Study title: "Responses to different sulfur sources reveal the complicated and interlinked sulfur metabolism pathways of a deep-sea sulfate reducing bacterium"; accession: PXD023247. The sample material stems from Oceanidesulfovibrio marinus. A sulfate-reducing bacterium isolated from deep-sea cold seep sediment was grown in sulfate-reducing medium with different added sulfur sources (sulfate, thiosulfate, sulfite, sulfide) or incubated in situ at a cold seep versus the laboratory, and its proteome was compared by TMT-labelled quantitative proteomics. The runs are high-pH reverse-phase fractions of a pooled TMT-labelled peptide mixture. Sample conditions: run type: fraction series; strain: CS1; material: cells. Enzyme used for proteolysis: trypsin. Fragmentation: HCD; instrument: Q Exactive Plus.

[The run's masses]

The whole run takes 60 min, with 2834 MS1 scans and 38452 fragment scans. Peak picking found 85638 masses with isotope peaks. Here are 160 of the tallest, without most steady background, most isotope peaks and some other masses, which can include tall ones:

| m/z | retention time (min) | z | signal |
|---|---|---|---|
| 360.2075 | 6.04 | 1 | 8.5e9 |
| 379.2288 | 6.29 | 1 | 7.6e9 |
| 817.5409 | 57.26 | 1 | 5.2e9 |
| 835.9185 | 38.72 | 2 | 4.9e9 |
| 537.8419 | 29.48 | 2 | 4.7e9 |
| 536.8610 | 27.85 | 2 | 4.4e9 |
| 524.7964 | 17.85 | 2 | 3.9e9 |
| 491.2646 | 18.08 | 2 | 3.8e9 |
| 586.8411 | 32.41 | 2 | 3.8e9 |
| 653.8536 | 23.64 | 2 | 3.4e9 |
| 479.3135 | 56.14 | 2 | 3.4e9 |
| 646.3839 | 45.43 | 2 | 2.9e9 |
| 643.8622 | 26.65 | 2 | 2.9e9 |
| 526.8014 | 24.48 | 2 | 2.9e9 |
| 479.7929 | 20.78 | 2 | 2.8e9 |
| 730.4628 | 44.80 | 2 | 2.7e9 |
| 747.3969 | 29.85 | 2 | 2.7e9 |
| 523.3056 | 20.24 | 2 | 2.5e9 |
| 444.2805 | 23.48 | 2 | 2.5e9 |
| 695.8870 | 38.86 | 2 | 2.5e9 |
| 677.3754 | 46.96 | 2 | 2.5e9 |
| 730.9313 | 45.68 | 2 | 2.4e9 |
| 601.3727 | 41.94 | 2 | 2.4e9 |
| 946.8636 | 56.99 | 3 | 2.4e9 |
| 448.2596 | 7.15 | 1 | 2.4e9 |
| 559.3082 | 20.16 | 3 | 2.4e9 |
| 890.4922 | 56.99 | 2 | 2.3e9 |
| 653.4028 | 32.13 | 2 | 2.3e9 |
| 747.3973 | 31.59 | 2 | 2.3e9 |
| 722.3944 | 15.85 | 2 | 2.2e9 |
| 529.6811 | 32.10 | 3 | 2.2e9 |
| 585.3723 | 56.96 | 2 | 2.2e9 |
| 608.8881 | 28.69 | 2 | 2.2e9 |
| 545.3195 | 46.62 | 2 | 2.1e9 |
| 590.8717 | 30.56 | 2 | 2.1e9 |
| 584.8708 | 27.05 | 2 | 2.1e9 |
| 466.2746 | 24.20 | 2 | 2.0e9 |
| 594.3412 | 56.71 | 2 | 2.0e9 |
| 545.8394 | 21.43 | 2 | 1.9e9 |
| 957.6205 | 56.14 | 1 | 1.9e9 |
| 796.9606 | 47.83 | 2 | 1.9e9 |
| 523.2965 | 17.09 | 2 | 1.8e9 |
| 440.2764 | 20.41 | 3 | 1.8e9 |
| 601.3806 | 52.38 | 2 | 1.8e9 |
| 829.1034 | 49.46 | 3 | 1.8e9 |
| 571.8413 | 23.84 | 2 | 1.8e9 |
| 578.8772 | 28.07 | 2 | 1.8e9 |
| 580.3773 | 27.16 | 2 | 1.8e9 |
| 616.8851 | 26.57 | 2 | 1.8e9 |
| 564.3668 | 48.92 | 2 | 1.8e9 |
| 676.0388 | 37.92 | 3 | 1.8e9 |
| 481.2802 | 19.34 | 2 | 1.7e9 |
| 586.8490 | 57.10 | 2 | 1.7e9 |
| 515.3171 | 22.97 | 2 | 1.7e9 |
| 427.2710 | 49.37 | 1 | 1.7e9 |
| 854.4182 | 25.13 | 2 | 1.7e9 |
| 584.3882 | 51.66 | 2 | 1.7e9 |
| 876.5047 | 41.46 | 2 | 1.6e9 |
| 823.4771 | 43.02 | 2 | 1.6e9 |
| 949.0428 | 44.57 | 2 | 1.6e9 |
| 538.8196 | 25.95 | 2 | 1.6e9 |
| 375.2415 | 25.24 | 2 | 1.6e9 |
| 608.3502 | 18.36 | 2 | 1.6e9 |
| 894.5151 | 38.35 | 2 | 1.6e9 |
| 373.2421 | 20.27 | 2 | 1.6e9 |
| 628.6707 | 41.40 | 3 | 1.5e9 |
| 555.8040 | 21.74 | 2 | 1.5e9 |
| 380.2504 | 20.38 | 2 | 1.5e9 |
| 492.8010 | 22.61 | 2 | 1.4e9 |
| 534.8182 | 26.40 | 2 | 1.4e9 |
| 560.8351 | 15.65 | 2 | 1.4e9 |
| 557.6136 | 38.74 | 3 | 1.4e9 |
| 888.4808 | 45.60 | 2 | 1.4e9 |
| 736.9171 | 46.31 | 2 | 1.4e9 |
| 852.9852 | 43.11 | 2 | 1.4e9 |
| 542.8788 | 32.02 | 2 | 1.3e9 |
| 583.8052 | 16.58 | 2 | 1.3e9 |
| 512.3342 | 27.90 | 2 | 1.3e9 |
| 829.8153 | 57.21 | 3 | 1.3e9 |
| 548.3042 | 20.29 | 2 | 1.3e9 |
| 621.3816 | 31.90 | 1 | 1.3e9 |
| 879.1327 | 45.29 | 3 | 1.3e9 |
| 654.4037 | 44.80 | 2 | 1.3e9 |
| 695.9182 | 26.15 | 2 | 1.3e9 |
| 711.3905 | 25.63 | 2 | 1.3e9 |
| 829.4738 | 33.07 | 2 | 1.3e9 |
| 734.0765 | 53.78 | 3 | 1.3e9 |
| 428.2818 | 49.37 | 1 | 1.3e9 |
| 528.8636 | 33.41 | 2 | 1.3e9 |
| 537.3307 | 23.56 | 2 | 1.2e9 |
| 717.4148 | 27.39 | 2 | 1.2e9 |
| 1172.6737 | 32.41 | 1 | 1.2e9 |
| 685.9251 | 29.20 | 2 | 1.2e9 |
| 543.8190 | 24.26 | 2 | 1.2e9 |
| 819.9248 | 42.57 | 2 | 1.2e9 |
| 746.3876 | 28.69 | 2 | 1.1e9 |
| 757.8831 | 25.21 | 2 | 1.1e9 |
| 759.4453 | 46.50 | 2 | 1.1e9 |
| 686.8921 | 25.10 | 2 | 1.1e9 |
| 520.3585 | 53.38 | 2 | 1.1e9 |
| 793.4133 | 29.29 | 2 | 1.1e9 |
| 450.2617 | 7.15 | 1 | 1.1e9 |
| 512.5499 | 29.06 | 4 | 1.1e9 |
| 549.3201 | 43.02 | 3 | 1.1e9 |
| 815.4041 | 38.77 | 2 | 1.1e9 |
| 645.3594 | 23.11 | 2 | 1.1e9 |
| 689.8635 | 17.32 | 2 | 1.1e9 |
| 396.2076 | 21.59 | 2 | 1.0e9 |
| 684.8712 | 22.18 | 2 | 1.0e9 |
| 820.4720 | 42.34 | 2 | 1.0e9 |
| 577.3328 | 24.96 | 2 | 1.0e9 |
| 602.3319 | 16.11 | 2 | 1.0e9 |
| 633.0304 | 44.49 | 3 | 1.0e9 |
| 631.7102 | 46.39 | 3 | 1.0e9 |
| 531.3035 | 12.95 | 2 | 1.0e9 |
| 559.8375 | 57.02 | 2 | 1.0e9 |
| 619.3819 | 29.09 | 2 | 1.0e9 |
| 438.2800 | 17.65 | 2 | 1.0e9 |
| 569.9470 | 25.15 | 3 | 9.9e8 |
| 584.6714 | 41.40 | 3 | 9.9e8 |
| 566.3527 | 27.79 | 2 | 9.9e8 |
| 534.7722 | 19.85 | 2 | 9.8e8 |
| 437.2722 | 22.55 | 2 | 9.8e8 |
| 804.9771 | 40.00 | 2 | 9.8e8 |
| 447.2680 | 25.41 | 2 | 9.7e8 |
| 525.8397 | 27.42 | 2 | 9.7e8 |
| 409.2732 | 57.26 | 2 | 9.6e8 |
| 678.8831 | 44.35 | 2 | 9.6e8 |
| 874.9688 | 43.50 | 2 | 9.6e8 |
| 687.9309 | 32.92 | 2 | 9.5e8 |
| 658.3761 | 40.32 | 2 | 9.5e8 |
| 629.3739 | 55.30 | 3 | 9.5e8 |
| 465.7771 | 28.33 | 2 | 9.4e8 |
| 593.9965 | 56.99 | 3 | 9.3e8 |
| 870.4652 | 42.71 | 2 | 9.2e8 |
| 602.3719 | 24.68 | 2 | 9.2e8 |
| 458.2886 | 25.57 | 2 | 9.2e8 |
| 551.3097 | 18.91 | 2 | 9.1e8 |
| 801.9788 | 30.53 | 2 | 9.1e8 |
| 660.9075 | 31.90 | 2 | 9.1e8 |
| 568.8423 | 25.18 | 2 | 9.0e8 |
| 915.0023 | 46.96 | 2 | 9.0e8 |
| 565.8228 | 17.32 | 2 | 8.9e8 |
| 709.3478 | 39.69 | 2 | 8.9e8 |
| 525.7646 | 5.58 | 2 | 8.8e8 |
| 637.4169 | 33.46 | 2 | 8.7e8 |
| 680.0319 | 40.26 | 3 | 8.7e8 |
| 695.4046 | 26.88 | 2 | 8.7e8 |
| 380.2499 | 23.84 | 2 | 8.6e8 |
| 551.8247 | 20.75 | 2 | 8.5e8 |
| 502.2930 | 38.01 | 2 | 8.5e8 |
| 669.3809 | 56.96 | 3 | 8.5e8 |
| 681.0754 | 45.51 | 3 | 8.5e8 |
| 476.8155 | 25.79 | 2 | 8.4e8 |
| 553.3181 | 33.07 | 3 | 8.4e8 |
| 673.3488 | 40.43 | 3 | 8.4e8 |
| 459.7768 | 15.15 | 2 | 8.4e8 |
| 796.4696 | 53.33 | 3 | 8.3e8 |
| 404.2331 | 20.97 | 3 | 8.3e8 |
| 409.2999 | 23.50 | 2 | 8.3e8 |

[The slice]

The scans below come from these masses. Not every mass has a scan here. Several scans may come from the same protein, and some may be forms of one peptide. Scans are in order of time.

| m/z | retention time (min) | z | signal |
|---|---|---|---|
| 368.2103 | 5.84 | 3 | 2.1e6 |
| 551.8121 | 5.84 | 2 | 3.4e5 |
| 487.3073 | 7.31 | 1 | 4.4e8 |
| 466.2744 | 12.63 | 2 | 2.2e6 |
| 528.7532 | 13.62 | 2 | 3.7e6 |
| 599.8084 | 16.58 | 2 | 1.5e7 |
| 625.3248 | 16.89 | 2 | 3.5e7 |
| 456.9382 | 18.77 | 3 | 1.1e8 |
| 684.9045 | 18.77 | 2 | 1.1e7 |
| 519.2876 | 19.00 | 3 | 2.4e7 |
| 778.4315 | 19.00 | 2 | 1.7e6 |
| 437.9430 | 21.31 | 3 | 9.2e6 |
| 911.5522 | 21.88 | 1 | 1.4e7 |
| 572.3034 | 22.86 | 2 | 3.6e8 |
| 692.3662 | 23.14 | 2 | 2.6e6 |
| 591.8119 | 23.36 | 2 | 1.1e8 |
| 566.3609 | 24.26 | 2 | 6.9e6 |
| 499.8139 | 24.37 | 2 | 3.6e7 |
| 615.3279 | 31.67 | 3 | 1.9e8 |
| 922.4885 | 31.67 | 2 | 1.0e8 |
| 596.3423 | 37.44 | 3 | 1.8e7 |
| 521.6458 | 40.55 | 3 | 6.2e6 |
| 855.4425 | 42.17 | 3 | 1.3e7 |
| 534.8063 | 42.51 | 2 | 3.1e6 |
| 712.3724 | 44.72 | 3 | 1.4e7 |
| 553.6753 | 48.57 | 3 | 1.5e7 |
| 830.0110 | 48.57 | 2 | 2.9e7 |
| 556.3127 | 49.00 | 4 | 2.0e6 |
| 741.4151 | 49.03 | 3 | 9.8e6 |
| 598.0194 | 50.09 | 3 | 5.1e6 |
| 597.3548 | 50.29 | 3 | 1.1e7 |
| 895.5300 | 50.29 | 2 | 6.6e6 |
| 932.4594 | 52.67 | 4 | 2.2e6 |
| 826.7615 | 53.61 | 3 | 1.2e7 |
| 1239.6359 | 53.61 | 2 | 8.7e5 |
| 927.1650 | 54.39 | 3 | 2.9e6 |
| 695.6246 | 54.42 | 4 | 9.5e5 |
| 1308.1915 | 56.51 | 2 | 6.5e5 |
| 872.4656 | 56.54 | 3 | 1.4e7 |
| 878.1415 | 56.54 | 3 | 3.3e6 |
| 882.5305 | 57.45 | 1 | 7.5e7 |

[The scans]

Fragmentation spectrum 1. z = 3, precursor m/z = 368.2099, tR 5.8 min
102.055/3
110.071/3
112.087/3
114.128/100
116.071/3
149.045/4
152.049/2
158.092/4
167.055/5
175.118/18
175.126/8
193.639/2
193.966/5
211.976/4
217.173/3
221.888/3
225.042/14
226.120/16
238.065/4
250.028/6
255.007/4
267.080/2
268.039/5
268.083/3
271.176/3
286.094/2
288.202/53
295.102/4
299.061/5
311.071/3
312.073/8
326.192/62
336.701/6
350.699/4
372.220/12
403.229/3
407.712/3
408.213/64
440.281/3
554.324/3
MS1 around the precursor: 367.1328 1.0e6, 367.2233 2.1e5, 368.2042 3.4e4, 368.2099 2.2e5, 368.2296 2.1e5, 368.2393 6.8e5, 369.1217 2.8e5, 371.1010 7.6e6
Fragment ions: 102.055 E immonium, 112.087 R-NH3 immonium, 158.092 y(1)-NH3, 175.118 y(1), 193.639 b(1)++, 271.176 y(2)-NH3, 288.202 y(2), 350.699 b(4)++, 403.229 y(3), 408.213 b(5)++, 440.281 b(2)-NH3, 554.324 b(3)-NH3
Best candidate: (tmt)-RANEDIR
Confidence in the match: 99%

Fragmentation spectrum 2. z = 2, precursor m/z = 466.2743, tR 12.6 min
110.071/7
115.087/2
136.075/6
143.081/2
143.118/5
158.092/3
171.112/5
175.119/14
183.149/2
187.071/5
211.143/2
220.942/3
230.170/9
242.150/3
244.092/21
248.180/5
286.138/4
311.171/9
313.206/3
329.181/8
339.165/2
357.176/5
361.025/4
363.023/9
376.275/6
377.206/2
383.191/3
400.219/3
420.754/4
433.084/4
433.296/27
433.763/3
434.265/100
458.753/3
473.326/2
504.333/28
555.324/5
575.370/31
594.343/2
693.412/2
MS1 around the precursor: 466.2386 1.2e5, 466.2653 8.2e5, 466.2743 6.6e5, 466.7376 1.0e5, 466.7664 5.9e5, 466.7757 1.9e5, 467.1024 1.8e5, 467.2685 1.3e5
Fragment ions: 187.071 b(2), 230.170 tag ion, 242.150 int GLA, 244.092 b(3), 286.138 int DGL, 329.181 a(4), 339.165 b(4)-H2O, 357.176 b(4), 376.275 y(1), 433.296 y(2), 504.333 y(3), 575.370 y(4)
Best candidate: ADGLAAGK(tmt)
Confidence in the match: 99%

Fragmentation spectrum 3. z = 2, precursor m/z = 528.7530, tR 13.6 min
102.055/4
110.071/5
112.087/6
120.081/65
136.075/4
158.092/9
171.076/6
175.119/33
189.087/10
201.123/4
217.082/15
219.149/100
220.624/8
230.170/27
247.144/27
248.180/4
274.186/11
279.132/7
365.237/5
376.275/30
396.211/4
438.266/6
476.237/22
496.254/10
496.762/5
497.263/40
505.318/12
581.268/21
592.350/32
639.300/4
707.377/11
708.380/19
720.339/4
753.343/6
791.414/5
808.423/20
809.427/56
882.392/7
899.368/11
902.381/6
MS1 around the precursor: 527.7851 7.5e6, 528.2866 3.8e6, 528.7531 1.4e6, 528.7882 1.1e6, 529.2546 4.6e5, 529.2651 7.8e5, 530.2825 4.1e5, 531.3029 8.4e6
Fragment ions: 102.055 E immonium, 112.087 R-NH3 immonium, 136.075 Y immonium, 158.092 y(1)-NH3, 175.119 y(1), 230.170 tag ion, 476.237 b(2), 581.268 y(5), 639.300 b(3), 753.343 b(5), 882.392 b(6)
Best candidate: (tmt)-MDYGGER
Confidence in the match: 98%

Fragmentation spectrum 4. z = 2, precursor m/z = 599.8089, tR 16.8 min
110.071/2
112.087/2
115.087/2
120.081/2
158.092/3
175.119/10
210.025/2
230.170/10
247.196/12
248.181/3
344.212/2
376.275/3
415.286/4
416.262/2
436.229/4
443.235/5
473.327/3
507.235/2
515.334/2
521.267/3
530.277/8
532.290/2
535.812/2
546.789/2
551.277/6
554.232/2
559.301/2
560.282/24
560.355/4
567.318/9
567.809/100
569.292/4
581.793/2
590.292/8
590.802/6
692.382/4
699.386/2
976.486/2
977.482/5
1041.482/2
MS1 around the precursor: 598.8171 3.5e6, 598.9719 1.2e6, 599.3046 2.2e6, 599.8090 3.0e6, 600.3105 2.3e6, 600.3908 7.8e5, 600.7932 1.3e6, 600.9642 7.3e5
Fragment ions: 112.087 R-NH3 immonium, 120.081 F immonium, 158.092 y(1)-NH3, 175.119 y(1), 230.170 tag ion, 436.229 y(4), 567.809 prec-CH4SO++, 590.802 prec-H2O++, 699.386 b(5)-CH4SO
Best candidate: (tmt)-GM(ox)VTEGGFR
Confidence in the match: 90%

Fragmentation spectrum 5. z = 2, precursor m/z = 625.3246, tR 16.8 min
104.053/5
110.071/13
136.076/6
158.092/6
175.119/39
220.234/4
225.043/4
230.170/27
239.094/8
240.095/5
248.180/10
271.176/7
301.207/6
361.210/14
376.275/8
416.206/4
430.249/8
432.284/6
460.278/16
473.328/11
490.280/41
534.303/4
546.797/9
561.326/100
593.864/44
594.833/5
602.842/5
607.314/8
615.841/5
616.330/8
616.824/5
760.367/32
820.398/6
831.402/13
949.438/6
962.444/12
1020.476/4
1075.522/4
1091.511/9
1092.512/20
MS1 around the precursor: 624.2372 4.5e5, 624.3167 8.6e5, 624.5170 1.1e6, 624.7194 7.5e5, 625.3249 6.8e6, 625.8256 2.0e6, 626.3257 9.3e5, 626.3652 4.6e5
Fragment ions: 104.053 M immonium, 158.092 y(1)-NH3, 175.119 y(1), 230.170 tag ion, 271.176 y(2)-NH3, 301.207 b(1), 430.249 b(2), 490.280 y(4), 760.367 b(5), 820.398 y(7), 831.402 b(6), 949.438 y(8), 962.444 b(7), 1075.522 b(8)
Best candidate: (tmt)-AESQDAMLR
Confidence in the match: 99%

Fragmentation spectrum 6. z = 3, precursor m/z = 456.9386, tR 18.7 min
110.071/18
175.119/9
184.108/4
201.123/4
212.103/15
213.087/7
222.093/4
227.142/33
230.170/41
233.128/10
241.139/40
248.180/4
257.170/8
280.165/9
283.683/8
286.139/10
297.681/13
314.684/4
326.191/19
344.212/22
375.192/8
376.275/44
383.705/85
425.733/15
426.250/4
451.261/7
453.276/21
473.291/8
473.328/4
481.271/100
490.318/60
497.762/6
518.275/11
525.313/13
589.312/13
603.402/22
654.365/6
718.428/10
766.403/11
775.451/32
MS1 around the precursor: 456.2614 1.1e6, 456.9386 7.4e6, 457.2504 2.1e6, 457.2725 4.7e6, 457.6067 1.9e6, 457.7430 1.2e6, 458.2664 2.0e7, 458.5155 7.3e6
Fragment ions: 110.071 H immonium, 230.170 tag ion, 241.139 b(2)++, 286.139 int LGD, 297.681 b(3)++, 326.191 b(4)++, 344.212 b(1), 375.192 b(5)-NH3++, 376.275 y(1), 383.705 b(5)++, 451.261 prec-NH3+++, 453.276 a(2), 473.291 y(2)-NH3, 481.271 b(2), 490.318 y(2), 603.402 y(3), 718.428 y(4), 766.403 b(5), 775.451 y(5)
Best candidate: (tmt)-NHLGDLNK(tmt)
Confidence in the match: 99%

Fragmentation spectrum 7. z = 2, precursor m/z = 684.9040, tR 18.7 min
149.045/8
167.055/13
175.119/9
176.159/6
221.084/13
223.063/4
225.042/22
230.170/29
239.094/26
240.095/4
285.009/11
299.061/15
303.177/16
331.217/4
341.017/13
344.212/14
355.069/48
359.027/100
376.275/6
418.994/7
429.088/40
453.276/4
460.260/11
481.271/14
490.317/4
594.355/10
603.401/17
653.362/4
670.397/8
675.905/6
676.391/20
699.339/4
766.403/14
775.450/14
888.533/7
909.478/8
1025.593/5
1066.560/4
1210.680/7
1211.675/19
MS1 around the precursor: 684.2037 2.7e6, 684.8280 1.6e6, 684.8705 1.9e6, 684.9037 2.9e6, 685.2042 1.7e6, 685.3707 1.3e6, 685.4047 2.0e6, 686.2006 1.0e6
The same neutral mass as scan 6, at another charge and at about the same time. Recurring here: that scan's b(1), b(2), b(5), y(1), y(2), y(3) and y(5).
Fragment ions: 230.170 tag ion, 344.212 b(1), 376.275 y(1), 453.276 a(2), 481.271 b(2), 490.317 y(2), 594.355 b(3), 603.401 y(3), 676.391 prec-NH3++, 766.403 b(5), 775.450 y(5), 888.533 y(6), 1025.593 y(7)
Best candidate: (tmt)-NHLGDLNK(tmt)
Confidence in the match: 99%

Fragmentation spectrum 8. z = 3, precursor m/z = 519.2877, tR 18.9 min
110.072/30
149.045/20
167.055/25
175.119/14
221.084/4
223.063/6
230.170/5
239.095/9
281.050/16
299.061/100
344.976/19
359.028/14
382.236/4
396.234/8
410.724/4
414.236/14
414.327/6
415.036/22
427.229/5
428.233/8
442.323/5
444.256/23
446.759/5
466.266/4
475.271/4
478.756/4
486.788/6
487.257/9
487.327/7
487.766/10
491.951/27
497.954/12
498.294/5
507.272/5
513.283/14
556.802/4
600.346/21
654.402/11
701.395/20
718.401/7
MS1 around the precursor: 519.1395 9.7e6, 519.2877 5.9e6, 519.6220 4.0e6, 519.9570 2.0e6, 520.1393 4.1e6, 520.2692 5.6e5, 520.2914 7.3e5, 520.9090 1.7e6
Fragment ions: 110.072 H immonium, 175.119 y(1), 230.170 tag ion, 410.724 y(8)-H2O++, 414.327 a(2), 427.229 y(4)-NH3, 428.233 b(5)++, 442.323 b(2), 444.256 y(4), 478.756 b(6)++, 497.954 prec-CH4SO+++, 507.272 b(7)++, 513.283 prec-H2O+++, 556.802 b(8)++, 600.346 y(6), 654.402 b(4)-CH4SO, 701.395 y(7), 718.401 b(4)
Best candidate: (tmt)-LVM(ox)EHTGVPTAR
Confidence in the match: 99%

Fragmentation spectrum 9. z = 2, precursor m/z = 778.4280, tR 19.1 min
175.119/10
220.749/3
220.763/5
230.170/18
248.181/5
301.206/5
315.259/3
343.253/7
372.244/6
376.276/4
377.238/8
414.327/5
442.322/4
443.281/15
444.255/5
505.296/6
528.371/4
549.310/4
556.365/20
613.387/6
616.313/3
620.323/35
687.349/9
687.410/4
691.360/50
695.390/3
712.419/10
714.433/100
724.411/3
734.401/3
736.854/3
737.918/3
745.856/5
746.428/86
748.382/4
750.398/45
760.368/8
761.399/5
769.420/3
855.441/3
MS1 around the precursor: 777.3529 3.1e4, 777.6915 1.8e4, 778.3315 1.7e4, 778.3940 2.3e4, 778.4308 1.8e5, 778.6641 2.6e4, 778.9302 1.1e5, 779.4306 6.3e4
The same neutral mass as scan 8, at another charge and at about the same time. The peaks in common include that scan's b(2), y(1) and y(4).
Fragment ions: 175.119 y(1), 230.170 tag ion, 315.259 a(1), 343.253 b(1), 414.327 a(2), 442.322 b(2), 444.255 y(4), 746.428 prec-CH4SO++, 769.420 prec-H2O++
Best candidate: (tmt)-LVM(ox)EHTGVPTAR
Confidence in the match: 90%

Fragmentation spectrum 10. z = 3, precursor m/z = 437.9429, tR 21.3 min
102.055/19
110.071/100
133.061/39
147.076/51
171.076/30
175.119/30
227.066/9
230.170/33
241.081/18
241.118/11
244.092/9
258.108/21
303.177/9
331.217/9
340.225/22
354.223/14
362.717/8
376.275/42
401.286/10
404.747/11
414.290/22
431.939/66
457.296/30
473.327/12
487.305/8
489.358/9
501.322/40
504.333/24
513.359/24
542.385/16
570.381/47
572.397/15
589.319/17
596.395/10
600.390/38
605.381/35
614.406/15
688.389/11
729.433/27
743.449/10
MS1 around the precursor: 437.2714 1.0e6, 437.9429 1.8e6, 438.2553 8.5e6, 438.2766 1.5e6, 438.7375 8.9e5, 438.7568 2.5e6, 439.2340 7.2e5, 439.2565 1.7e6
Fragment ions: 110.071 H immonium, 230.170 tag ion, 354.223 b(4)++, 362.717 y(4)-H2O++, 376.275 y(1), 404.747 b(5)++, 431.939 prec-H2O+++, 457.296 b(2), 487.305 y(2)-NH3, 504.333 y(2), 542.385 a(3), 570.381 b(3), 605.381 y(3)
Best candidate: (tmt)-LNLHTQK(tmt)
Confidence in the match: 99%

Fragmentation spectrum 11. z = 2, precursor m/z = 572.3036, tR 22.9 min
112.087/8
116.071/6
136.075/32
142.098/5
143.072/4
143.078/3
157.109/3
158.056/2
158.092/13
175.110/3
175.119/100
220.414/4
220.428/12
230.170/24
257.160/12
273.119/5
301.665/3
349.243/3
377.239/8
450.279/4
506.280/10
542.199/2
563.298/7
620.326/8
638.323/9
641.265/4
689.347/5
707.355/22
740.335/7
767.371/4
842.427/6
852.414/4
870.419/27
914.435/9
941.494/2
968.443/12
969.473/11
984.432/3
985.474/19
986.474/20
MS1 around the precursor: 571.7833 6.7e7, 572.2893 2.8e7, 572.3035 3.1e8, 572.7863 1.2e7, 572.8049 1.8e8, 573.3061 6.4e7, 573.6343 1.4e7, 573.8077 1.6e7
Fragment ions: 112.087 R-NH3 immonium, 136.075 Y immonium, 157.109 y(1)-H2O, 158.092 y(1)-NH3, 175.119 y(1), 230.170 tag ion, 257.160 y(2)-NH3, 349.243 a(1), 377.239 b(1), 506.280 b(2), 563.298 prec-H2O++, 620.326 b(3), 638.323 y(5), 689.347 b(4)-H2O, 707.355 b(4), 767.371 y(6), 842.427 a(5), 852.414 b(5)-H2O, 870.419 b(5)
Best candidate: (tmt)-FENSYVR
Confidence in the match: 99%

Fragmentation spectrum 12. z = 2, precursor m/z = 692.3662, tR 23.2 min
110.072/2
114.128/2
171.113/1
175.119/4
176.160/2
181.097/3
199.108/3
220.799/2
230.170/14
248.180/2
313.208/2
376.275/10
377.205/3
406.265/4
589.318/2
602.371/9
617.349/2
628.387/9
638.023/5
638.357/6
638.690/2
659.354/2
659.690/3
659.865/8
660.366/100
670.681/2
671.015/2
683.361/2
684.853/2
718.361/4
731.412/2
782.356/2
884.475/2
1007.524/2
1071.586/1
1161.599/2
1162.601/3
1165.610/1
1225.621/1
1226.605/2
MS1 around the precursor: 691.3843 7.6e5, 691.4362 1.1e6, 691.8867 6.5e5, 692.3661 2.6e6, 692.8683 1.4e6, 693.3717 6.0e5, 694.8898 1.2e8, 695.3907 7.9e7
Fragment ions: 230.170 tag ion, 376.275 y(1), 377.205 b(1), 589.318 b(3)-CH4SO, 602.371 y(3), 660.366 prec-CH4SO++, 683.361 prec-H2O++, 718.361 b(4)-CH4SO, 731.412 y(4), 782.356 b(4), 1007.524 y(6)
Best candidate: (tmt)-M(ox)FEEPEK(tmt)
Confidence in the match: 90%

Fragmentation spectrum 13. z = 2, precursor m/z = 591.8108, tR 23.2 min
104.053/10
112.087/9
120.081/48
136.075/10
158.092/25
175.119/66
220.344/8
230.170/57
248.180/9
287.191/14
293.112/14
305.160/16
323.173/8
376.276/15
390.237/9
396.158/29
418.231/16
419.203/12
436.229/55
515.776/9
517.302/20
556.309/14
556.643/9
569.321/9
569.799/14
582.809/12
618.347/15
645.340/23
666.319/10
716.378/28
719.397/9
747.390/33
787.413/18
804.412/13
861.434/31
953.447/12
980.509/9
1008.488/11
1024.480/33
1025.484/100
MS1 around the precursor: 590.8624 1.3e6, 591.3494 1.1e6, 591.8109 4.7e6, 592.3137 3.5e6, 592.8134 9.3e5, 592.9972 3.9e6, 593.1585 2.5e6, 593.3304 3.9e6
Fragment ions: 104.053 M immonium, 112.087 R-NH3 immonium, 120.081 F immonium, 158.092 y(1)-NH3, 175.119 y(1), 230.170 tag ion, 287.191 b(1), 305.160 y(2)-NH3, 390.237 a(2), 418.231 b(2), 419.203 y(4)-NH3, 436.229 y(4), 517.302 b(3), 582.809 prec-H2O++, 618.347 b(4), 666.319 y(6), 719.397 a(5), 747.390 b(5), 804.412 b(6), 861.434 b(7)
Best candidate: (tmt)-GMVTEGGFR
Confidence in the match: 99%

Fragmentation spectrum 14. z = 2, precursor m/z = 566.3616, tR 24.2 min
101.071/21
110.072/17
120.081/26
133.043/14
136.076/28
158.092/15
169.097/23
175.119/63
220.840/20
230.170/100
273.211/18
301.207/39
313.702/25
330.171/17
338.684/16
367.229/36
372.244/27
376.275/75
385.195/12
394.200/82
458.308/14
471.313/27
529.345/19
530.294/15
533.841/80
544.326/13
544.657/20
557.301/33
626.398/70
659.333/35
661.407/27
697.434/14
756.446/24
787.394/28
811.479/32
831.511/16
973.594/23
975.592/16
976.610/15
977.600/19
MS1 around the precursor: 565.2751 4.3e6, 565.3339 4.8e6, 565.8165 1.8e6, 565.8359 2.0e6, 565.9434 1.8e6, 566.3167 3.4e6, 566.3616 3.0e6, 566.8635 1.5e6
Fragment ions: 230.170 tag ion, 273.211 a(1), 301.207 b(1), 372.244 b(2), 376.275 y(1), 471.313 b(3), 661.407 y(4), 756.446 b(6), 831.511 y(6)
Best candidate: (tmt)-AAVGIDK(tmt)
Confidence in the match: 95%

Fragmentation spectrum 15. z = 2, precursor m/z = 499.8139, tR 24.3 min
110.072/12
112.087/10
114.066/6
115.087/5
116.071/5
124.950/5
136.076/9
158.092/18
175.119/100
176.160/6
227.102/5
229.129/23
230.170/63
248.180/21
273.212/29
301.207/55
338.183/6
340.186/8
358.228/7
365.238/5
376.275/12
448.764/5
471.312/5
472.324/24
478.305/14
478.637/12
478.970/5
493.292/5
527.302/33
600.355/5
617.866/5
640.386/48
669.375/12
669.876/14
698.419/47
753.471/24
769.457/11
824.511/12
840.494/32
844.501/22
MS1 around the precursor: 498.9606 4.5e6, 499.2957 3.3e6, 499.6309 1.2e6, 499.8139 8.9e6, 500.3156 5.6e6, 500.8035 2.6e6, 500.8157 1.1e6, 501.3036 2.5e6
Fragment ions: 112.087 R-NH3 immonium, 158.092 y(1)-NH3, 175.119 y(1), 227.102 int PE, 229.129 y(2)-NH3, 230.170 tag ion, 273.212 a(1), 301.207 b(1), 340.186 int PEI, 472.324 y(4), 527.302 b(3), 640.386 b(4), 698.419 y(6), 753.471 b(5), 824.511 b(6)
Best candidate: (tmt)-APEIIAR
Confidence in the match: 95%

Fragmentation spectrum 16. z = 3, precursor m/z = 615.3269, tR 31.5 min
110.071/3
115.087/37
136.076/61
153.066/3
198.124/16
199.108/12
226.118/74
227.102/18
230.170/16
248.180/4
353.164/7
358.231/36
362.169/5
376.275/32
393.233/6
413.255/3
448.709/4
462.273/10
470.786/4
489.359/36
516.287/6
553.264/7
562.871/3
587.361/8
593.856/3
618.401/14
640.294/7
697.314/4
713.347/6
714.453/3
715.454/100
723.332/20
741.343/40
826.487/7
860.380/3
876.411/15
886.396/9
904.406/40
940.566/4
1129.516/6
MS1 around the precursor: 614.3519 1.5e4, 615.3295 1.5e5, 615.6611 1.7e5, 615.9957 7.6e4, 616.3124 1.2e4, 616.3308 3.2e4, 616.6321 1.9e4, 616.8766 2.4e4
Fragment ions: 136.076 Y immonium, 198.124 int PQ-CO, 199.108 int PE-CO, 226.118 int PQ, 227.102 int PE, 230.170 tag ion, 358.231 y(4)++, 362.169 int TYP, 376.275 y(1), 393.233 b(1), 413.255 y(5)-H2O++, 462.273 y(6)-NH3++, 470.786 y(6)++, 489.359 y(2), 553.264 b(2), 618.401 y(3), 640.294 b(3), 713.347 a(4), 715.454 y(4), 723.332 b(4)-H2O, 741.343 b(4), 826.487 y(5)-NH3, 876.411 a(5), 886.396 b(5)-H2O, 904.406 b(5), 940.566 y(6), 1129.516 b(7)
Best candidate: (tmt)-YC(cam)STYPQPELK(tmt)
Confidence in the match: 99%

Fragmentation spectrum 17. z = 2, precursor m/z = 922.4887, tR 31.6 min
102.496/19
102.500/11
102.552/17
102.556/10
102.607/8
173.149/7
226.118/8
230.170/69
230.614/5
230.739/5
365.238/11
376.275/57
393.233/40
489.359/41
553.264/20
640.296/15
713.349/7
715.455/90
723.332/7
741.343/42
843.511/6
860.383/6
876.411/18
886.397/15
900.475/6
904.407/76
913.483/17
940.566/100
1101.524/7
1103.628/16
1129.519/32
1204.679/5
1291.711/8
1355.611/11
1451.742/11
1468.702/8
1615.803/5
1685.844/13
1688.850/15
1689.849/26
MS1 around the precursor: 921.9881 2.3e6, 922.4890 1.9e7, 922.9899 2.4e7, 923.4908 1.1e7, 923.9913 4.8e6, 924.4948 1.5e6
The same neutral mass as scan 16, at another charge and at about the same time. Recurring here: that scan's b(3), b(4), b(5), b(7), y(1), y(2), y(4) and y(6).
Fragment ions: 226.118 int PQ, 230.170 tag ion, 365.238 a(1), 376.275 y(1), 393.233 b(1), 489.359 y(2), 553.264 b(2), 640.296 b(3), 713.349 a(4), 715.455 y(4), 723.332 b(4)-H2O, 741.343 b(4), 843.511 y(5), 876.411 a(5), 886.397 b(5)-H2O, 904.407 b(5), 913.483 prec-H2O++, 940.566 y(6), 1101.524 a(7), 1103.628 y(7), 1129.519 b(7), 1204.679 y(8), 1291.711 y(9), 1355.611 b(9), 1451.742 y(10), 1468.702 b(10)
Best candidate: (tmt)-YC(cam)STYPQPELK(tmt)
Confidence in the match: 99%

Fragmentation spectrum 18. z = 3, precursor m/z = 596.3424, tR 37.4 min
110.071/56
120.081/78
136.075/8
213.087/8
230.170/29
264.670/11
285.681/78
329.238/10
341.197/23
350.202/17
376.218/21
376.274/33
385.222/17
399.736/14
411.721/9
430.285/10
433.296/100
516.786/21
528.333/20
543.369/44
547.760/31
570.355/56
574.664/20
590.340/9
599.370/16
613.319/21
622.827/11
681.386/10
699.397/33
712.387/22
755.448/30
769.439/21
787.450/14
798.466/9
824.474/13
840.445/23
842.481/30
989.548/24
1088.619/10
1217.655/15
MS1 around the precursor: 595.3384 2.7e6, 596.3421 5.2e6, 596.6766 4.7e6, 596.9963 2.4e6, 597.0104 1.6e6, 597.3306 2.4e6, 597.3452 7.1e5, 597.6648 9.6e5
Fragment ions: 110.071 H immonium, 120.081 F immonium, 213.087 int PD, 230.170 tag ion, 285.681 y(3)++, 329.238 b(1), 341.197 y(4)-H2O++, 350.202 y(4)++, 376.274 y(1), 399.736 y(5)++, 430.285 b(2), 433.296 y(2), 516.786 y(7)++, 543.369 b(3), 570.355 y(3), 590.340 prec-H2O+++, 622.827 y(9)++, 681.386 y(4)-H2O, 699.397 y(4), 755.448 b(5), 798.466 y(5), 824.474 b(6)-H2O, 842.481 b(6), 989.548 b(7), 1088.619 b(8), 1217.655 b(9)
Best candidate: (tmt)-VTLPDSFVEHGK(tmt)
Confidence in the match: 99%

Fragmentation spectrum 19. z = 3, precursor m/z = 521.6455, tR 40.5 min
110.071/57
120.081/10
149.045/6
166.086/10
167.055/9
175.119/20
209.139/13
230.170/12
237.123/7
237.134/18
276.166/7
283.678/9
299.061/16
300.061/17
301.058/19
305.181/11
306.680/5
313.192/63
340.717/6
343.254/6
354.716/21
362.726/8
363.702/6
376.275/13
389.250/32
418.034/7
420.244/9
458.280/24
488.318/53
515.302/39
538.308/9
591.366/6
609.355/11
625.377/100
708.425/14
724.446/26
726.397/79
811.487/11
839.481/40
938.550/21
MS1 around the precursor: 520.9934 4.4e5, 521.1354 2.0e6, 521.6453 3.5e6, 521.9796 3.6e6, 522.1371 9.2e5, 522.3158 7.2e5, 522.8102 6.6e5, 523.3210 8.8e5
Fragment ions: 110.071 H immonium, 175.119 y(1), 209.139 int VH-CO, 230.170 tag ion, 237.134 int VH, 276.166 y(2), 313.192 y(5)++, 343.254 b(1), 362.726 y(6)++, 389.250 y(3), 458.280 b(2), 488.318 y(4), 515.302 b(3), 538.308 b(8)++, 625.377 y(5), 724.446 y(6), 726.397 b(5), 811.487 a(6), 839.481 b(6), 938.550 b(7)
Best candidate: (tmt)-LDGPNLVHVLTR
Confidence in the match: 99%

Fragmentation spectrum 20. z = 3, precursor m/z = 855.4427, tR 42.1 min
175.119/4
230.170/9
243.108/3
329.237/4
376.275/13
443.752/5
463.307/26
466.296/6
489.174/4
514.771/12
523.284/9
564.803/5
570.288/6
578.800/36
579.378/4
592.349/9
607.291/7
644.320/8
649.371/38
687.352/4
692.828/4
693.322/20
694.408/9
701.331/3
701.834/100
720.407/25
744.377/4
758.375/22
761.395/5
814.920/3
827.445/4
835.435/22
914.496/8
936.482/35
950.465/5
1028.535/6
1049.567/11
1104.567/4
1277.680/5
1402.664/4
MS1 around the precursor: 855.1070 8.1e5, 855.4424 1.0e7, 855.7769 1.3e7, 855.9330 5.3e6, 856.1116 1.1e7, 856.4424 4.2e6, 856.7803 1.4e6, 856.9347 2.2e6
Fragment ions: 230.170 tag ion, 243.108 int NQ, 329.237 b(1), 376.275 y(1), 463.307 y(2), 466.296 b(2), 489.174 int NQMD, 514.771 b(7)++, 570.288 b(8)-NH3++, 578.800 b(8)++, 579.378 b(3), 592.349 y(3), 644.320 b(9)++, 649.371 y(4), 692.828 b(10)-H2O++, 693.322 b(10)-NH3++, 694.408 b(4), 701.834 b(10)++, 720.407 y(5), 758.375 b(11)++, 814.920 b(12)++, 835.435 y(6), 914.496 b(6), 936.482 y(7), 1028.535 b(7), 1049.567 y(8), 1277.680 y(10), 1402.664 b(10)
Best candidate: (tmt)-VHLDGYNQMDLLTDAGESK(tmt)
Confidence in the match: 99%
Probably co-isolated: (tmt)-FDDTLEPEAFAAR (2+, m/z 855.93): 175.119 y(1), 607.291 b(3), 761.395 y(7), 950.465 b(6), 1104.567 y(10)

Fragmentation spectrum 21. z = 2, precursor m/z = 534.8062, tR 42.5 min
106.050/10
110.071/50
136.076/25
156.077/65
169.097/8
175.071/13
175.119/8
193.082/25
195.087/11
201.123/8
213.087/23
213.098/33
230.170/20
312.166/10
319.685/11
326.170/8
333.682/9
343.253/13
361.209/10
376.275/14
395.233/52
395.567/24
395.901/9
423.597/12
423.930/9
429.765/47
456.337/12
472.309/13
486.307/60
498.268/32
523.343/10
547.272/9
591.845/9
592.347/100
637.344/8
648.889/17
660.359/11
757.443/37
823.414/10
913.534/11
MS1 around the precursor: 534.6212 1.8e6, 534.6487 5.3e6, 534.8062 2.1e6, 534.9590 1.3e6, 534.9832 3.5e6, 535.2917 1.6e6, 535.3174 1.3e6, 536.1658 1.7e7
Fragment ions: 110.071 H immonium, 156.077 y(1), 195.087 y(2)-H2O, 213.098 y(2), 230.170 tag ion, 312.166 y(3), 343.253 b(1), 456.337 b(2), 757.443 b(4), 913.534 b(6)
Best candidate: (tmt)-IIWDVGH
Confidence in the match: 98%

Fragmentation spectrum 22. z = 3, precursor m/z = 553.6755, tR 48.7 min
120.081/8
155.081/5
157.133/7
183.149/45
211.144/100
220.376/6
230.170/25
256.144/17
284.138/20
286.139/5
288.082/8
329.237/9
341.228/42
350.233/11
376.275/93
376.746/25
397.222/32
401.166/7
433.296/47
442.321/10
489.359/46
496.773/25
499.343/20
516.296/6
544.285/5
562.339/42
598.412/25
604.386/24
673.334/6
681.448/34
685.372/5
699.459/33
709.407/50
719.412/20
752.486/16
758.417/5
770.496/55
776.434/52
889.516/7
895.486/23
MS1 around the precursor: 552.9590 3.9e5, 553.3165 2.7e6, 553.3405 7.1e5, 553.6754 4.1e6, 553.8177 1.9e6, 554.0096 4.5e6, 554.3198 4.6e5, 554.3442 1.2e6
Fragment ions: 230.170 tag ion, 286.139 int LGD, 288.082 int GDD, 329.237 b(1), 376.275 y(1), 401.166 int LGDD, 442.321 b(2), 489.359 y(2), 499.343 b(3), 598.412 b(4), 604.386 y(3), 681.448 b(5)-H2O, 699.459 b(5), 719.412 y(4), 752.486 b(6)-H2O, 758.417 y(5)-H2O, 770.496 b(6), 776.434 y(5), 889.516 y(6)
Best candidate: (tmt)-VLGVTALGDDLK(tmt)
Confidence in the match: 99%

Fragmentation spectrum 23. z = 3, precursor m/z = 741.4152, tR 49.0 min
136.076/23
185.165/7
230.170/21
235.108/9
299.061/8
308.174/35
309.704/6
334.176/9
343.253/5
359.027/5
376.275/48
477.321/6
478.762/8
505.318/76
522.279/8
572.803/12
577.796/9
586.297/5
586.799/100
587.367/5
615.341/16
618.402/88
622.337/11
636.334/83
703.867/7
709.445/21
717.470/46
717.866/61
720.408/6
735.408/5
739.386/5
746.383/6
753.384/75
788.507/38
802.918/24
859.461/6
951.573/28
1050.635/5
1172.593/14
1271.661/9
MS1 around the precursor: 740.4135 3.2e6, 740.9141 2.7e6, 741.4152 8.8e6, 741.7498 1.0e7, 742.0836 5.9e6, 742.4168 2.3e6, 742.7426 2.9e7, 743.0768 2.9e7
Fragment ions: 136.076 Y immonium, 230.170 tag ion, 235.108 int YA, 308.174 b(3)++, 309.704 y(3)++, 334.176 int VYA, 376.275 y(1), 478.762 b(6)++, 505.318 y(2), 522.279 b(7)++, 577.796 b(8)-H2O++, 586.799 b(8)++, 615.341 b(3), 618.402 y(3), 636.334 b(9)++, 717.470 y(4), 717.866 b(10)++, 735.408 prec-H2O+++, 746.383 b(4), 753.384 b(11)++, 788.507 y(5), 802.918 b(12)++, 859.461 b(13)++, 951.573 y(6), 1050.635 y(7), 1172.593 b(8), 1271.661 b(9)
Best candidate: (tmt)-RNDMPLSEVYAVIEK(tmt)
Confidence in the match: 99%

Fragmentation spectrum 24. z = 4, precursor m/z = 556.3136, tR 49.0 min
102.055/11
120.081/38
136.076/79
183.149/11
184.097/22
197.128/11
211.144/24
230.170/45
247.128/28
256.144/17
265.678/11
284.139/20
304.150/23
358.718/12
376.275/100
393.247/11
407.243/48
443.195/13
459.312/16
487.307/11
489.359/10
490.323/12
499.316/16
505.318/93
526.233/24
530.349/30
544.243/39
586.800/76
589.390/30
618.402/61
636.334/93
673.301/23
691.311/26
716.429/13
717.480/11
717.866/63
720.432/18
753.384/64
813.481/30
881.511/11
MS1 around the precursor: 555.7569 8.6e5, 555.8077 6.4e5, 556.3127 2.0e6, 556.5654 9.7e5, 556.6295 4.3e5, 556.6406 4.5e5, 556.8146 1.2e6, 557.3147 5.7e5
Same neutral mass as scan 23, in a different charge state and at about the same time. Shared peaks include scan 23's b(8)++, b(9)++, b(10)++, b(11)++, y(1), y(2) and y(3).
Fragment ions: 102.055 E immonium, 136.076 Y immonium, 183.149 int PL-CO, 211.144 int PL, 230.170 tag ion, 376.275 y(1), 487.307 y(2)-H2O, 505.318 y(2), 586.800 b(8)++, 618.402 y(3), 636.334 b(9)++, 717.866 b(10)++, 753.384 b(11)++
Best candidate: (tmt)-RNDMPLSEVYAVIEK(tmt)
Confidence in the match: 99%

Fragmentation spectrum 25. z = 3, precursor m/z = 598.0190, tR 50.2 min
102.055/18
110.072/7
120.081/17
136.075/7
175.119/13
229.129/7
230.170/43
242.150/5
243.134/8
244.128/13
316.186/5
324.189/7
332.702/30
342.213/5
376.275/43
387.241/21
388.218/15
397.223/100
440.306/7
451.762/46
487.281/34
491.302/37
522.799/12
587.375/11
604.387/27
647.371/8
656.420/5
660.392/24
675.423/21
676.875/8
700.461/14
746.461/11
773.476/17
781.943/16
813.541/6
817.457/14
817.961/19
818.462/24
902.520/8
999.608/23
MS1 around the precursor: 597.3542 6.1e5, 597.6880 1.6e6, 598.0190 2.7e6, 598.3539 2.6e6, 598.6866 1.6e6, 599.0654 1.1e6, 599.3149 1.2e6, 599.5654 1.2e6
Fragment ions: 102.055 E immonium, 136.075 Y immonium, 230.170 tag ion, 376.275 y(1), 491.302 y(2), 604.387 y(3), 660.392 b(4), 675.423 y(4), 746.461 y(5), 773.476 b(5), 902.520 b(6)
Best candidate: (tmt)-VYPALEAAAALDK(tmt) at M+2
Confidence in the match: 90%

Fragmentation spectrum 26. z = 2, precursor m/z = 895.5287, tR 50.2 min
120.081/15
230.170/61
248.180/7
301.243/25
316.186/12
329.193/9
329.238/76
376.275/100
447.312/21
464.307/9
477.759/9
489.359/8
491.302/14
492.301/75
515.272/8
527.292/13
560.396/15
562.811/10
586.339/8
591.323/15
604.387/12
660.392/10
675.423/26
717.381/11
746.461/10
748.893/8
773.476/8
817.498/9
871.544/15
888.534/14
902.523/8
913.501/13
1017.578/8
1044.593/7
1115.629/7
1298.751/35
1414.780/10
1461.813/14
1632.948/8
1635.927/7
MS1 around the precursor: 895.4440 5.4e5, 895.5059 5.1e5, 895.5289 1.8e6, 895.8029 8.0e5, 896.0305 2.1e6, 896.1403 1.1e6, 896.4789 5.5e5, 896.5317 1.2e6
Fragment ions: 230.170 tag ion, 301.243 a(1), 329.238 b(1), 376.275 y(1), 464.307 a(2), 491.302 y(2), 492.301 b(2), 604.387 y(3), 660.392 b(4), 675.423 y(4), 746.461 y(5), 773.476 b(5), 817.498 y(6), 888.534 y(7), 902.523 b(6), 1017.578 y(8), 1044.593 b(8), 1115.629 b(9), 1298.751 y(11), 1414.780 b(12), 1461.813 y(12)
Best candidate: (tmt)-VYPALEAAAALDK(tmt)
Confidence in the match: 99%

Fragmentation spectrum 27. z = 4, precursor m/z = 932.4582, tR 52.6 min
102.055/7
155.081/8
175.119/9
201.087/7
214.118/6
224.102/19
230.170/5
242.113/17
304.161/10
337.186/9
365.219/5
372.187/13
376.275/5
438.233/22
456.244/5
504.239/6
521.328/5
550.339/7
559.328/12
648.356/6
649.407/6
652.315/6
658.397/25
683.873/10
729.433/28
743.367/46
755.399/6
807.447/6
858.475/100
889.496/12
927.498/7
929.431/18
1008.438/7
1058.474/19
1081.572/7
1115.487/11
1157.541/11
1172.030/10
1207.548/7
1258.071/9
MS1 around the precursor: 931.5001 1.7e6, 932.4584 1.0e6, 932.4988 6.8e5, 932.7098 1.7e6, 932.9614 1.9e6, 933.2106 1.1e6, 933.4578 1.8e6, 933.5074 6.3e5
Fragment ions: 102.055 E immonium, 155.081 int PG, 175.119 y(1), 201.087 int AE, 214.118 int AAA, 224.102 int PGS-H2O, 230.170 tag ion, 242.113 int PGS, 304.161 y(2), 372.187 y(7)++, 456.244 int PGSLT, 504.239 y(4), 559.328 b(3), 658.397 b(4), 729.433 b(5), 743.367 y(7), 858.475 b(6), 929.431 y(9), 1008.438 y(18)++, 1058.474 y(10), 1081.572 b(9)-H2O, 1115.487 y(20)++, 1157.541 y(11), 1172.030 y(21)++, 1207.548 y(22)++, 1258.071 y(23)++
Best candidate: (tmt)-DLTVAEPGSLTALDVFAC(cam)EHDVVEGEPAAAEER
Confidence in the match: 99%

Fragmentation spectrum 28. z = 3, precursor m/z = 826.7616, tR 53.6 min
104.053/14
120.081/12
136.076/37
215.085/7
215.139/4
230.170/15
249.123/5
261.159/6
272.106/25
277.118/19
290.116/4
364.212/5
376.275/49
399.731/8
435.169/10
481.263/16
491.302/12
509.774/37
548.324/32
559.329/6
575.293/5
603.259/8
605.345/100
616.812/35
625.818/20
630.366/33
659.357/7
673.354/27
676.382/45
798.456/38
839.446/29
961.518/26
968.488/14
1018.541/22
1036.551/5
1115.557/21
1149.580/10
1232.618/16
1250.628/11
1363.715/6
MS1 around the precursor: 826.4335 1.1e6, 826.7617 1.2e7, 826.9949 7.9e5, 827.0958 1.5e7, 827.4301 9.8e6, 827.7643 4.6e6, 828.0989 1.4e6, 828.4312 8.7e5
Fragment ions: 104.053 M immonium, 120.081 F immonium, 136.076 Y immonium, 215.139 int TI, 230.170 tag ion, 249.123 int FE-CO, 261.159 int IF, 272.106 int GMT-H2O, 277.118 int FE, 290.116 int GMT, 376.275 y(1), 491.302 y(2), 548.324 y(3), 559.329 b(3), 605.345 y(4), 630.366 b(4), 659.357 y(5)-NH3, 676.382 y(5), 798.456 b(6), 839.446 y(6), 961.518 b(7), 968.488 y(7), 1018.541 b(8), 1115.557 y(8), 1149.580 b(9), 1232.618 b(10)-H2O, 1250.628 b(10), 1363.715 b(11)
Best candidate: (tmt)-ISEAPAYGMTIFEYAGGDK(tmt)
Confidence in the match: 99%

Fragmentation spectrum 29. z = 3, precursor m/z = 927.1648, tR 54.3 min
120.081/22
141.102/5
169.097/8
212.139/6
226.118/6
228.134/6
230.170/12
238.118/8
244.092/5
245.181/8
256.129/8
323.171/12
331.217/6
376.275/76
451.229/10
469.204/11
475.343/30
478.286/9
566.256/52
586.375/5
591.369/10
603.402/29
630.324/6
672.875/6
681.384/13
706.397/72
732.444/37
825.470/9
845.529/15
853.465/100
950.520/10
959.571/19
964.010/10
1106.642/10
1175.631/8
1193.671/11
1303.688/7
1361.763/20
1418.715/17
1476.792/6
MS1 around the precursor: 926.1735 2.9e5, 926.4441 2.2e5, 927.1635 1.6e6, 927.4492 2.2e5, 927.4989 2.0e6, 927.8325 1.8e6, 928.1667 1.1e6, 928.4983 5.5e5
Fragment ions: 120.081 F immonium, 141.102 int PA-CO, 169.097 int PA, 226.118 int PQ, 228.134 int NL, 230.170 tag ion, 238.118 int PAS-H2O, 244.092 int QD, 256.129 int PAS, 323.171 int PPQ, 331.217 b(1), 376.275 y(1), 451.229 int PPQQ, 469.204 int PQQD, 475.343 y(2), 478.286 b(2), 566.256 int PPQQD, 586.375 y(3)-NH3, 591.369 b(3), 603.402 y(3), 630.324 int PASFNL, 672.875 y(10)-NH3++, 681.384 y(10)++, 706.397 b(4), 732.444 y(4), 825.470 a(5), 845.529 y(5), 853.465 b(5), 950.520 b(6), 959.571 y(6), 964.010 y(15)++, 1106.642 y(7), 1175.631 b(8), 1193.671 y(8), 1303.688 b(9), 1361.763 y(10), 1418.715 b(10), 1476.792 y(11)
Best candidate: (tmt)-TFIDFPPQQDPASFNLEQVK(tmt)
Confidence in the match: 99%

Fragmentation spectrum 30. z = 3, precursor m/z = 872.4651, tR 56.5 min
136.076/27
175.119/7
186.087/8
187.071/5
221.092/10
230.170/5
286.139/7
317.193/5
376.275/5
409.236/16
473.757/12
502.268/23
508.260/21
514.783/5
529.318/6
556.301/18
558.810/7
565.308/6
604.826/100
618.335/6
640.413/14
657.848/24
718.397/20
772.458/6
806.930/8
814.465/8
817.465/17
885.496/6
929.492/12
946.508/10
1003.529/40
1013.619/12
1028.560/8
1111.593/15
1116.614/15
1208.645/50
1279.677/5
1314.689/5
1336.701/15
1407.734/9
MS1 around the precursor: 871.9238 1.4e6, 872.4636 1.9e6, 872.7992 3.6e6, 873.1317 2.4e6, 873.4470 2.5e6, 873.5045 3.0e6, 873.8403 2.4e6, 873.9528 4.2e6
Fragment ions: 136.076 Y immonium, 175.119 y(1), 187.071 int EG, 221.092 int YG, 230.170 tag ion, 286.139 int VEG, 317.193 y(3), 508.260 b(2), 556.301 y(10)++, 604.826 y(11)++, 640.413 y(6), 718.397 b(4), 806.930 y(15)++, 817.465 b(5), 885.496 y(8), 946.508 b(6), 1003.529 b(7), 1111.593 y(10), 1116.614 b(8), 1208.645 y(11), 1279.677 b(9), 1336.701 b(10), 1407.734 b(11)
Best candidate: (tmt)-YDPLVEGIYGAPPENMPLLAAR
Confidence in the match: 99%

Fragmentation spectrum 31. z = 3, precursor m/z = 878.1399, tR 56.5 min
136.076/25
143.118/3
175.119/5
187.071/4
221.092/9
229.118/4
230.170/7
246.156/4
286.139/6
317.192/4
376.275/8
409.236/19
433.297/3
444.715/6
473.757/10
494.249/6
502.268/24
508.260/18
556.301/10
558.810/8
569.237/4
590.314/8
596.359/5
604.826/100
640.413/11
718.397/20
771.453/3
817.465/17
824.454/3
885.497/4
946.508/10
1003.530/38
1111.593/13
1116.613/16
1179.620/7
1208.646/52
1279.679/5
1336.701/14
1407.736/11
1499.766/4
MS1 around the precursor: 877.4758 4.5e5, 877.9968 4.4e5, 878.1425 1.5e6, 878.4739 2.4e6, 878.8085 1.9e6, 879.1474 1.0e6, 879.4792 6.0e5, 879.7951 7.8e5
Fragment ions: 136.076 Y immonium, 175.119 y(1), 187.071 int EG, 221.092 int YG, 229.118 int VE, 230.170 tag ion, 246.156 y(2), 286.139 int VEG, 317.192 y(3), 508.260 b(2), 556.301 y(10)++, 569.237 int PENMP, 640.413 y(6), 718.397 b(4), 771.453 y(7), 817.465 b(5), 885.497 y(8), 946.508 b(6), 1003.530 b(7), 1111.593 y(10), 1116.613 b(8), 1279.679 b(9), 1336.701 b(10), 1407.736 b(11)
Best candidate: (tmt)-YDPLVEGIYGAP(ox)PENMPLLAAR at M+1
Confidence in the match: 90%

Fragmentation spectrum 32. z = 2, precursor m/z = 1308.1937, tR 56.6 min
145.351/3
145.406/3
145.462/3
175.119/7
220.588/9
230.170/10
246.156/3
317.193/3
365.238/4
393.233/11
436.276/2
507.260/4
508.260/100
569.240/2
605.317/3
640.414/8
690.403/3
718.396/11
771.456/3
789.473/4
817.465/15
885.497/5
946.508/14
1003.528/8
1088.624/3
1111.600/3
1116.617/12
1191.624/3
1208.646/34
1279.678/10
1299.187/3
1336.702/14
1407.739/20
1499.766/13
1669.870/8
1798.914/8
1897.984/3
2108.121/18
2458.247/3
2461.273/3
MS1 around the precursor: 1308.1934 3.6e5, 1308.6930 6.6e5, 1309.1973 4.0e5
The same neutral mass as scan 30, in a different charge state and at about the same time. Recurring here: that scan's b(10), b(11), y(1), y(3), y(6), y(8), y(10) and y(11).
Fragment ions: 175.119 y(1), 230.170 tag ion, 246.156 y(2), 317.193 y(3), 365.238 a(1), 393.233 b(1), 508.260 b(2), 569.240 int PPENM, 605.317 b(3), 640.414 y(6), 690.403 a(4), 718.396 b(4), 771.456 y(7), 789.473 a(5), 817.465 b(5), 885.497 y(8), 946.508 b(6), 1003.528 b(7), 1088.624 a(8), 1111.600 y(10), 1116.617 b(8), 1191.624 y(11)-NH3, 1208.646 y(11), 1279.678 b(9), 1299.187 prec-H2O++, 1336.702 b(10), 1407.739 b(11), 1499.766 y(14), 1669.870 y(16), 1798.914 y(17), 1897.984 y(18), 2108.121 y(20)
Best candidate: (tmt)-YDPLVEGIYGAPPENMPLLAAR
Confidence in the match: 99%

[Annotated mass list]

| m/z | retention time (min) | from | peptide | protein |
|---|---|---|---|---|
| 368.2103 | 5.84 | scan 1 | (tmt)-RANEDIR | pspA |
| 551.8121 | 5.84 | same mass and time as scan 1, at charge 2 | (tmt)-RANEDIR | pspA |
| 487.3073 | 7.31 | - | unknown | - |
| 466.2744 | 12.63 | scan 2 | ADGLAAGK(tmt) | purD |
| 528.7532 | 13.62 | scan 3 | (tmt)-MDYGGER | Chromosome partitioning protein ParA (A0A6P1ZHI6) |
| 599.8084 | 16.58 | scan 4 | (tmt)-GM(ox)VTEGGFR | Arylsulfatase (A0ABX6NDT6) |
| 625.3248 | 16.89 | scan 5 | (tmt)-AESQDAMLR | pspA |
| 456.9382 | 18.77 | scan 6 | (tmt)-NHLGDLNK(tmt) | Arylsulfatase (A0ABX6NDT6) |
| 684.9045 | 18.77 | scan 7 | (tmt)-NHLGDLNK(tmt) | Arylsulfatase (A0ABX6NDT6) |
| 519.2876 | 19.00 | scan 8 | (tmt)-LVM(ox)EHTGVPTAR | purD |
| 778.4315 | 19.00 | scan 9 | (tmt)-LVM(ox)EHTGVPTAR | purD |
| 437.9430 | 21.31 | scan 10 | (tmt)-LNLHTQK(tmt) | ATP-binding protein (A0ABX6NF95) |
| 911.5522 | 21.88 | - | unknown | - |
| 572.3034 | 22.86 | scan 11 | (tmt)-FENSYVR | purD |
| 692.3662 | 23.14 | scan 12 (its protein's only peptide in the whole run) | (tmt)-M(ox)FEEPEK(tmt) | LysR family transcriptional regulator (A0A6P1ZP50) (rests on one peptide) |
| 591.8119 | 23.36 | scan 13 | (tmt)-GMVTEGGFR | Arylsulfatase (A0ABX6NDT6) |
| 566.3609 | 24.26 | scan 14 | (tmt)-AAVGIDK(tmt) | dxs |
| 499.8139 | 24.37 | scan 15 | (tmt)-APEIIAR | ATP-binding protein (A0ABX6NF95) |
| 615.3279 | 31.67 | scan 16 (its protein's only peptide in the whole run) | (tmt)-YC(cam)STYPQPELK(tmt) | Uncharacterized protein (A0A6P1ZLS7) (rests on one peptide) |
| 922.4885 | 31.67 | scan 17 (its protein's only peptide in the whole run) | (tmt)-YC(cam)STYPQPELK(tmt) | Uncharacterized protein (A0A6P1ZLS7) (rests on one peptide) |
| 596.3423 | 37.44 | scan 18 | (tmt)-VTLPDSFVEHGK(tmt) | dxs |
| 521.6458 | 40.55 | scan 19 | (tmt)-LDGPNLVHVLTR | dxs |
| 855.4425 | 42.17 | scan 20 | (tmt)-VHLDGYNQMDLLTDAGESK(tmt) | Arylsulfatase (A0ABX6NDT6) |
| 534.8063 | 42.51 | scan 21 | (tmt)-IIWDVGH | dxs |
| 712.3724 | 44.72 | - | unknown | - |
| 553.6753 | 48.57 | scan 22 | (tmt)-VLGVTALGDDLK(tmt) | purD |
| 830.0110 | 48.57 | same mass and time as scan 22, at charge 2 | (tmt)-VLGVTALGDDLK(tmt) | purD |
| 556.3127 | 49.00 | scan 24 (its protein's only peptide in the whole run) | (tmt)-RNDMPLSEVYAVIEK(tmt) | larC (rests on one peptide) |
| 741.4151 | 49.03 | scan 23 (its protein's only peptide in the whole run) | (tmt)-RNDMPLSEVYAVIEK(tmt) | larC (rests on one peptide) |
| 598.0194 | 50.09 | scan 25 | (tmt)-VYPALEAAAALDK(tmt) at M+2 | dxs |
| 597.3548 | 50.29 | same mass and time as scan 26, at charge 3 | (tmt)-VYPALEAAAALDK(tmt) | dxs |
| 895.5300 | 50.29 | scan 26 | (tmt)-VYPALEAAAALDK(tmt) | dxs |
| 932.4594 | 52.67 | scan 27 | (tmt)-DLTVAEPGSLTALDVFAC(cam)EHDVVEGEPAAAEER | ATP-binding protein (A0ABX6NF95) |
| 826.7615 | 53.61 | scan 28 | (tmt)-ISEAPAYGMTIFEYAGGDK(tmt) | Chromosome partitioning protein ParA (A0A6P1ZHI6) |
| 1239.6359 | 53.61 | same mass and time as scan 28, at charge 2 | (tmt)-ISEAPAYGMTIFEYAGGDK(tmt) | Chromosome partitioning protein ParA (A0A6P1ZHI6) |
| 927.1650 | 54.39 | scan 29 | (tmt)-TFIDFPPQQDPASFNLEQVK(tmt) | Arylsulfatase (A0ABX6NDT6) |
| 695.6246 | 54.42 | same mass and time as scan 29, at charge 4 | (tmt)-TFIDFPPQQDPASFNLEQVK(tmt) | Arylsulfatase (A0ABX6NDT6) |
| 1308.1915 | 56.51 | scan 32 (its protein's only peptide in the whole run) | (tmt)-YDPLVEGIYGAPPENMPLLAAR | Uncharacterized protein (A0ABX6NHJ4) (rests on one peptide) |
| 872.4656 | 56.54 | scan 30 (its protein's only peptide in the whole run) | (tmt)-YDPLVEGIYGAPPENMPLLAAR | Uncharacterized protein (A0ABX6NHJ4) (rests on one peptide) |
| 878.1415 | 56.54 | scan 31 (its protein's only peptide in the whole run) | (tmt)-YDPLVEGIYGAP(ox)PENMPLLAAR at M+1 | Uncharacterized protein (A0ABX6NHJ4) (rests on one peptide) |
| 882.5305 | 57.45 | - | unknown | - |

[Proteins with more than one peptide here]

- Scans 1 and 5: 2 peptides of Phage shock protein PspA (pspA, A0ABX6NHK4). These scans cover residues 151-157 and 159-167 of its 232 residues.
- Scans 2, 8, 9, 11 and 22: 4 peptides of Phosphoribosylamine--glycine ligase (purD, A0ABX6NHR4). These scans cover residues 108-119, 144-151, 381-392 and 407-413 of its 423 residues.
- Scans 3 and 28: 2 peptides of Chromosome partitioning protein ParA (DQK91_09210, A0A6P1ZHI6). These scans cover residues 135-141 and 252-270 of its 288 residues.
- Scans 4, 6, 7, 13, 20 and 29: 4 peptides of Arylsulfatase (E8L03_07195, A0ABX6NDT6). These scans cover residues 133-140, 337-345, 402-420 and 508-527 of its 544 residues.
- Scans 10, 15 and 27: 3 peptides of ATP-binding protein (E8L03_10125, A0ABX6NF95). These scans cover residues 58-90, 259-265 and 279-285 of its 414 residues.
- Scans 14, 18, 19, 21, 25 and 26: 5 peptides of 1-deoxy-D-xylulose-5-phosphate synthase (dxs, A0ABX6NLU3). These scans cover residues 69-75, 271-282, 518-530, 595-606 and 612-618 of its 633 residues.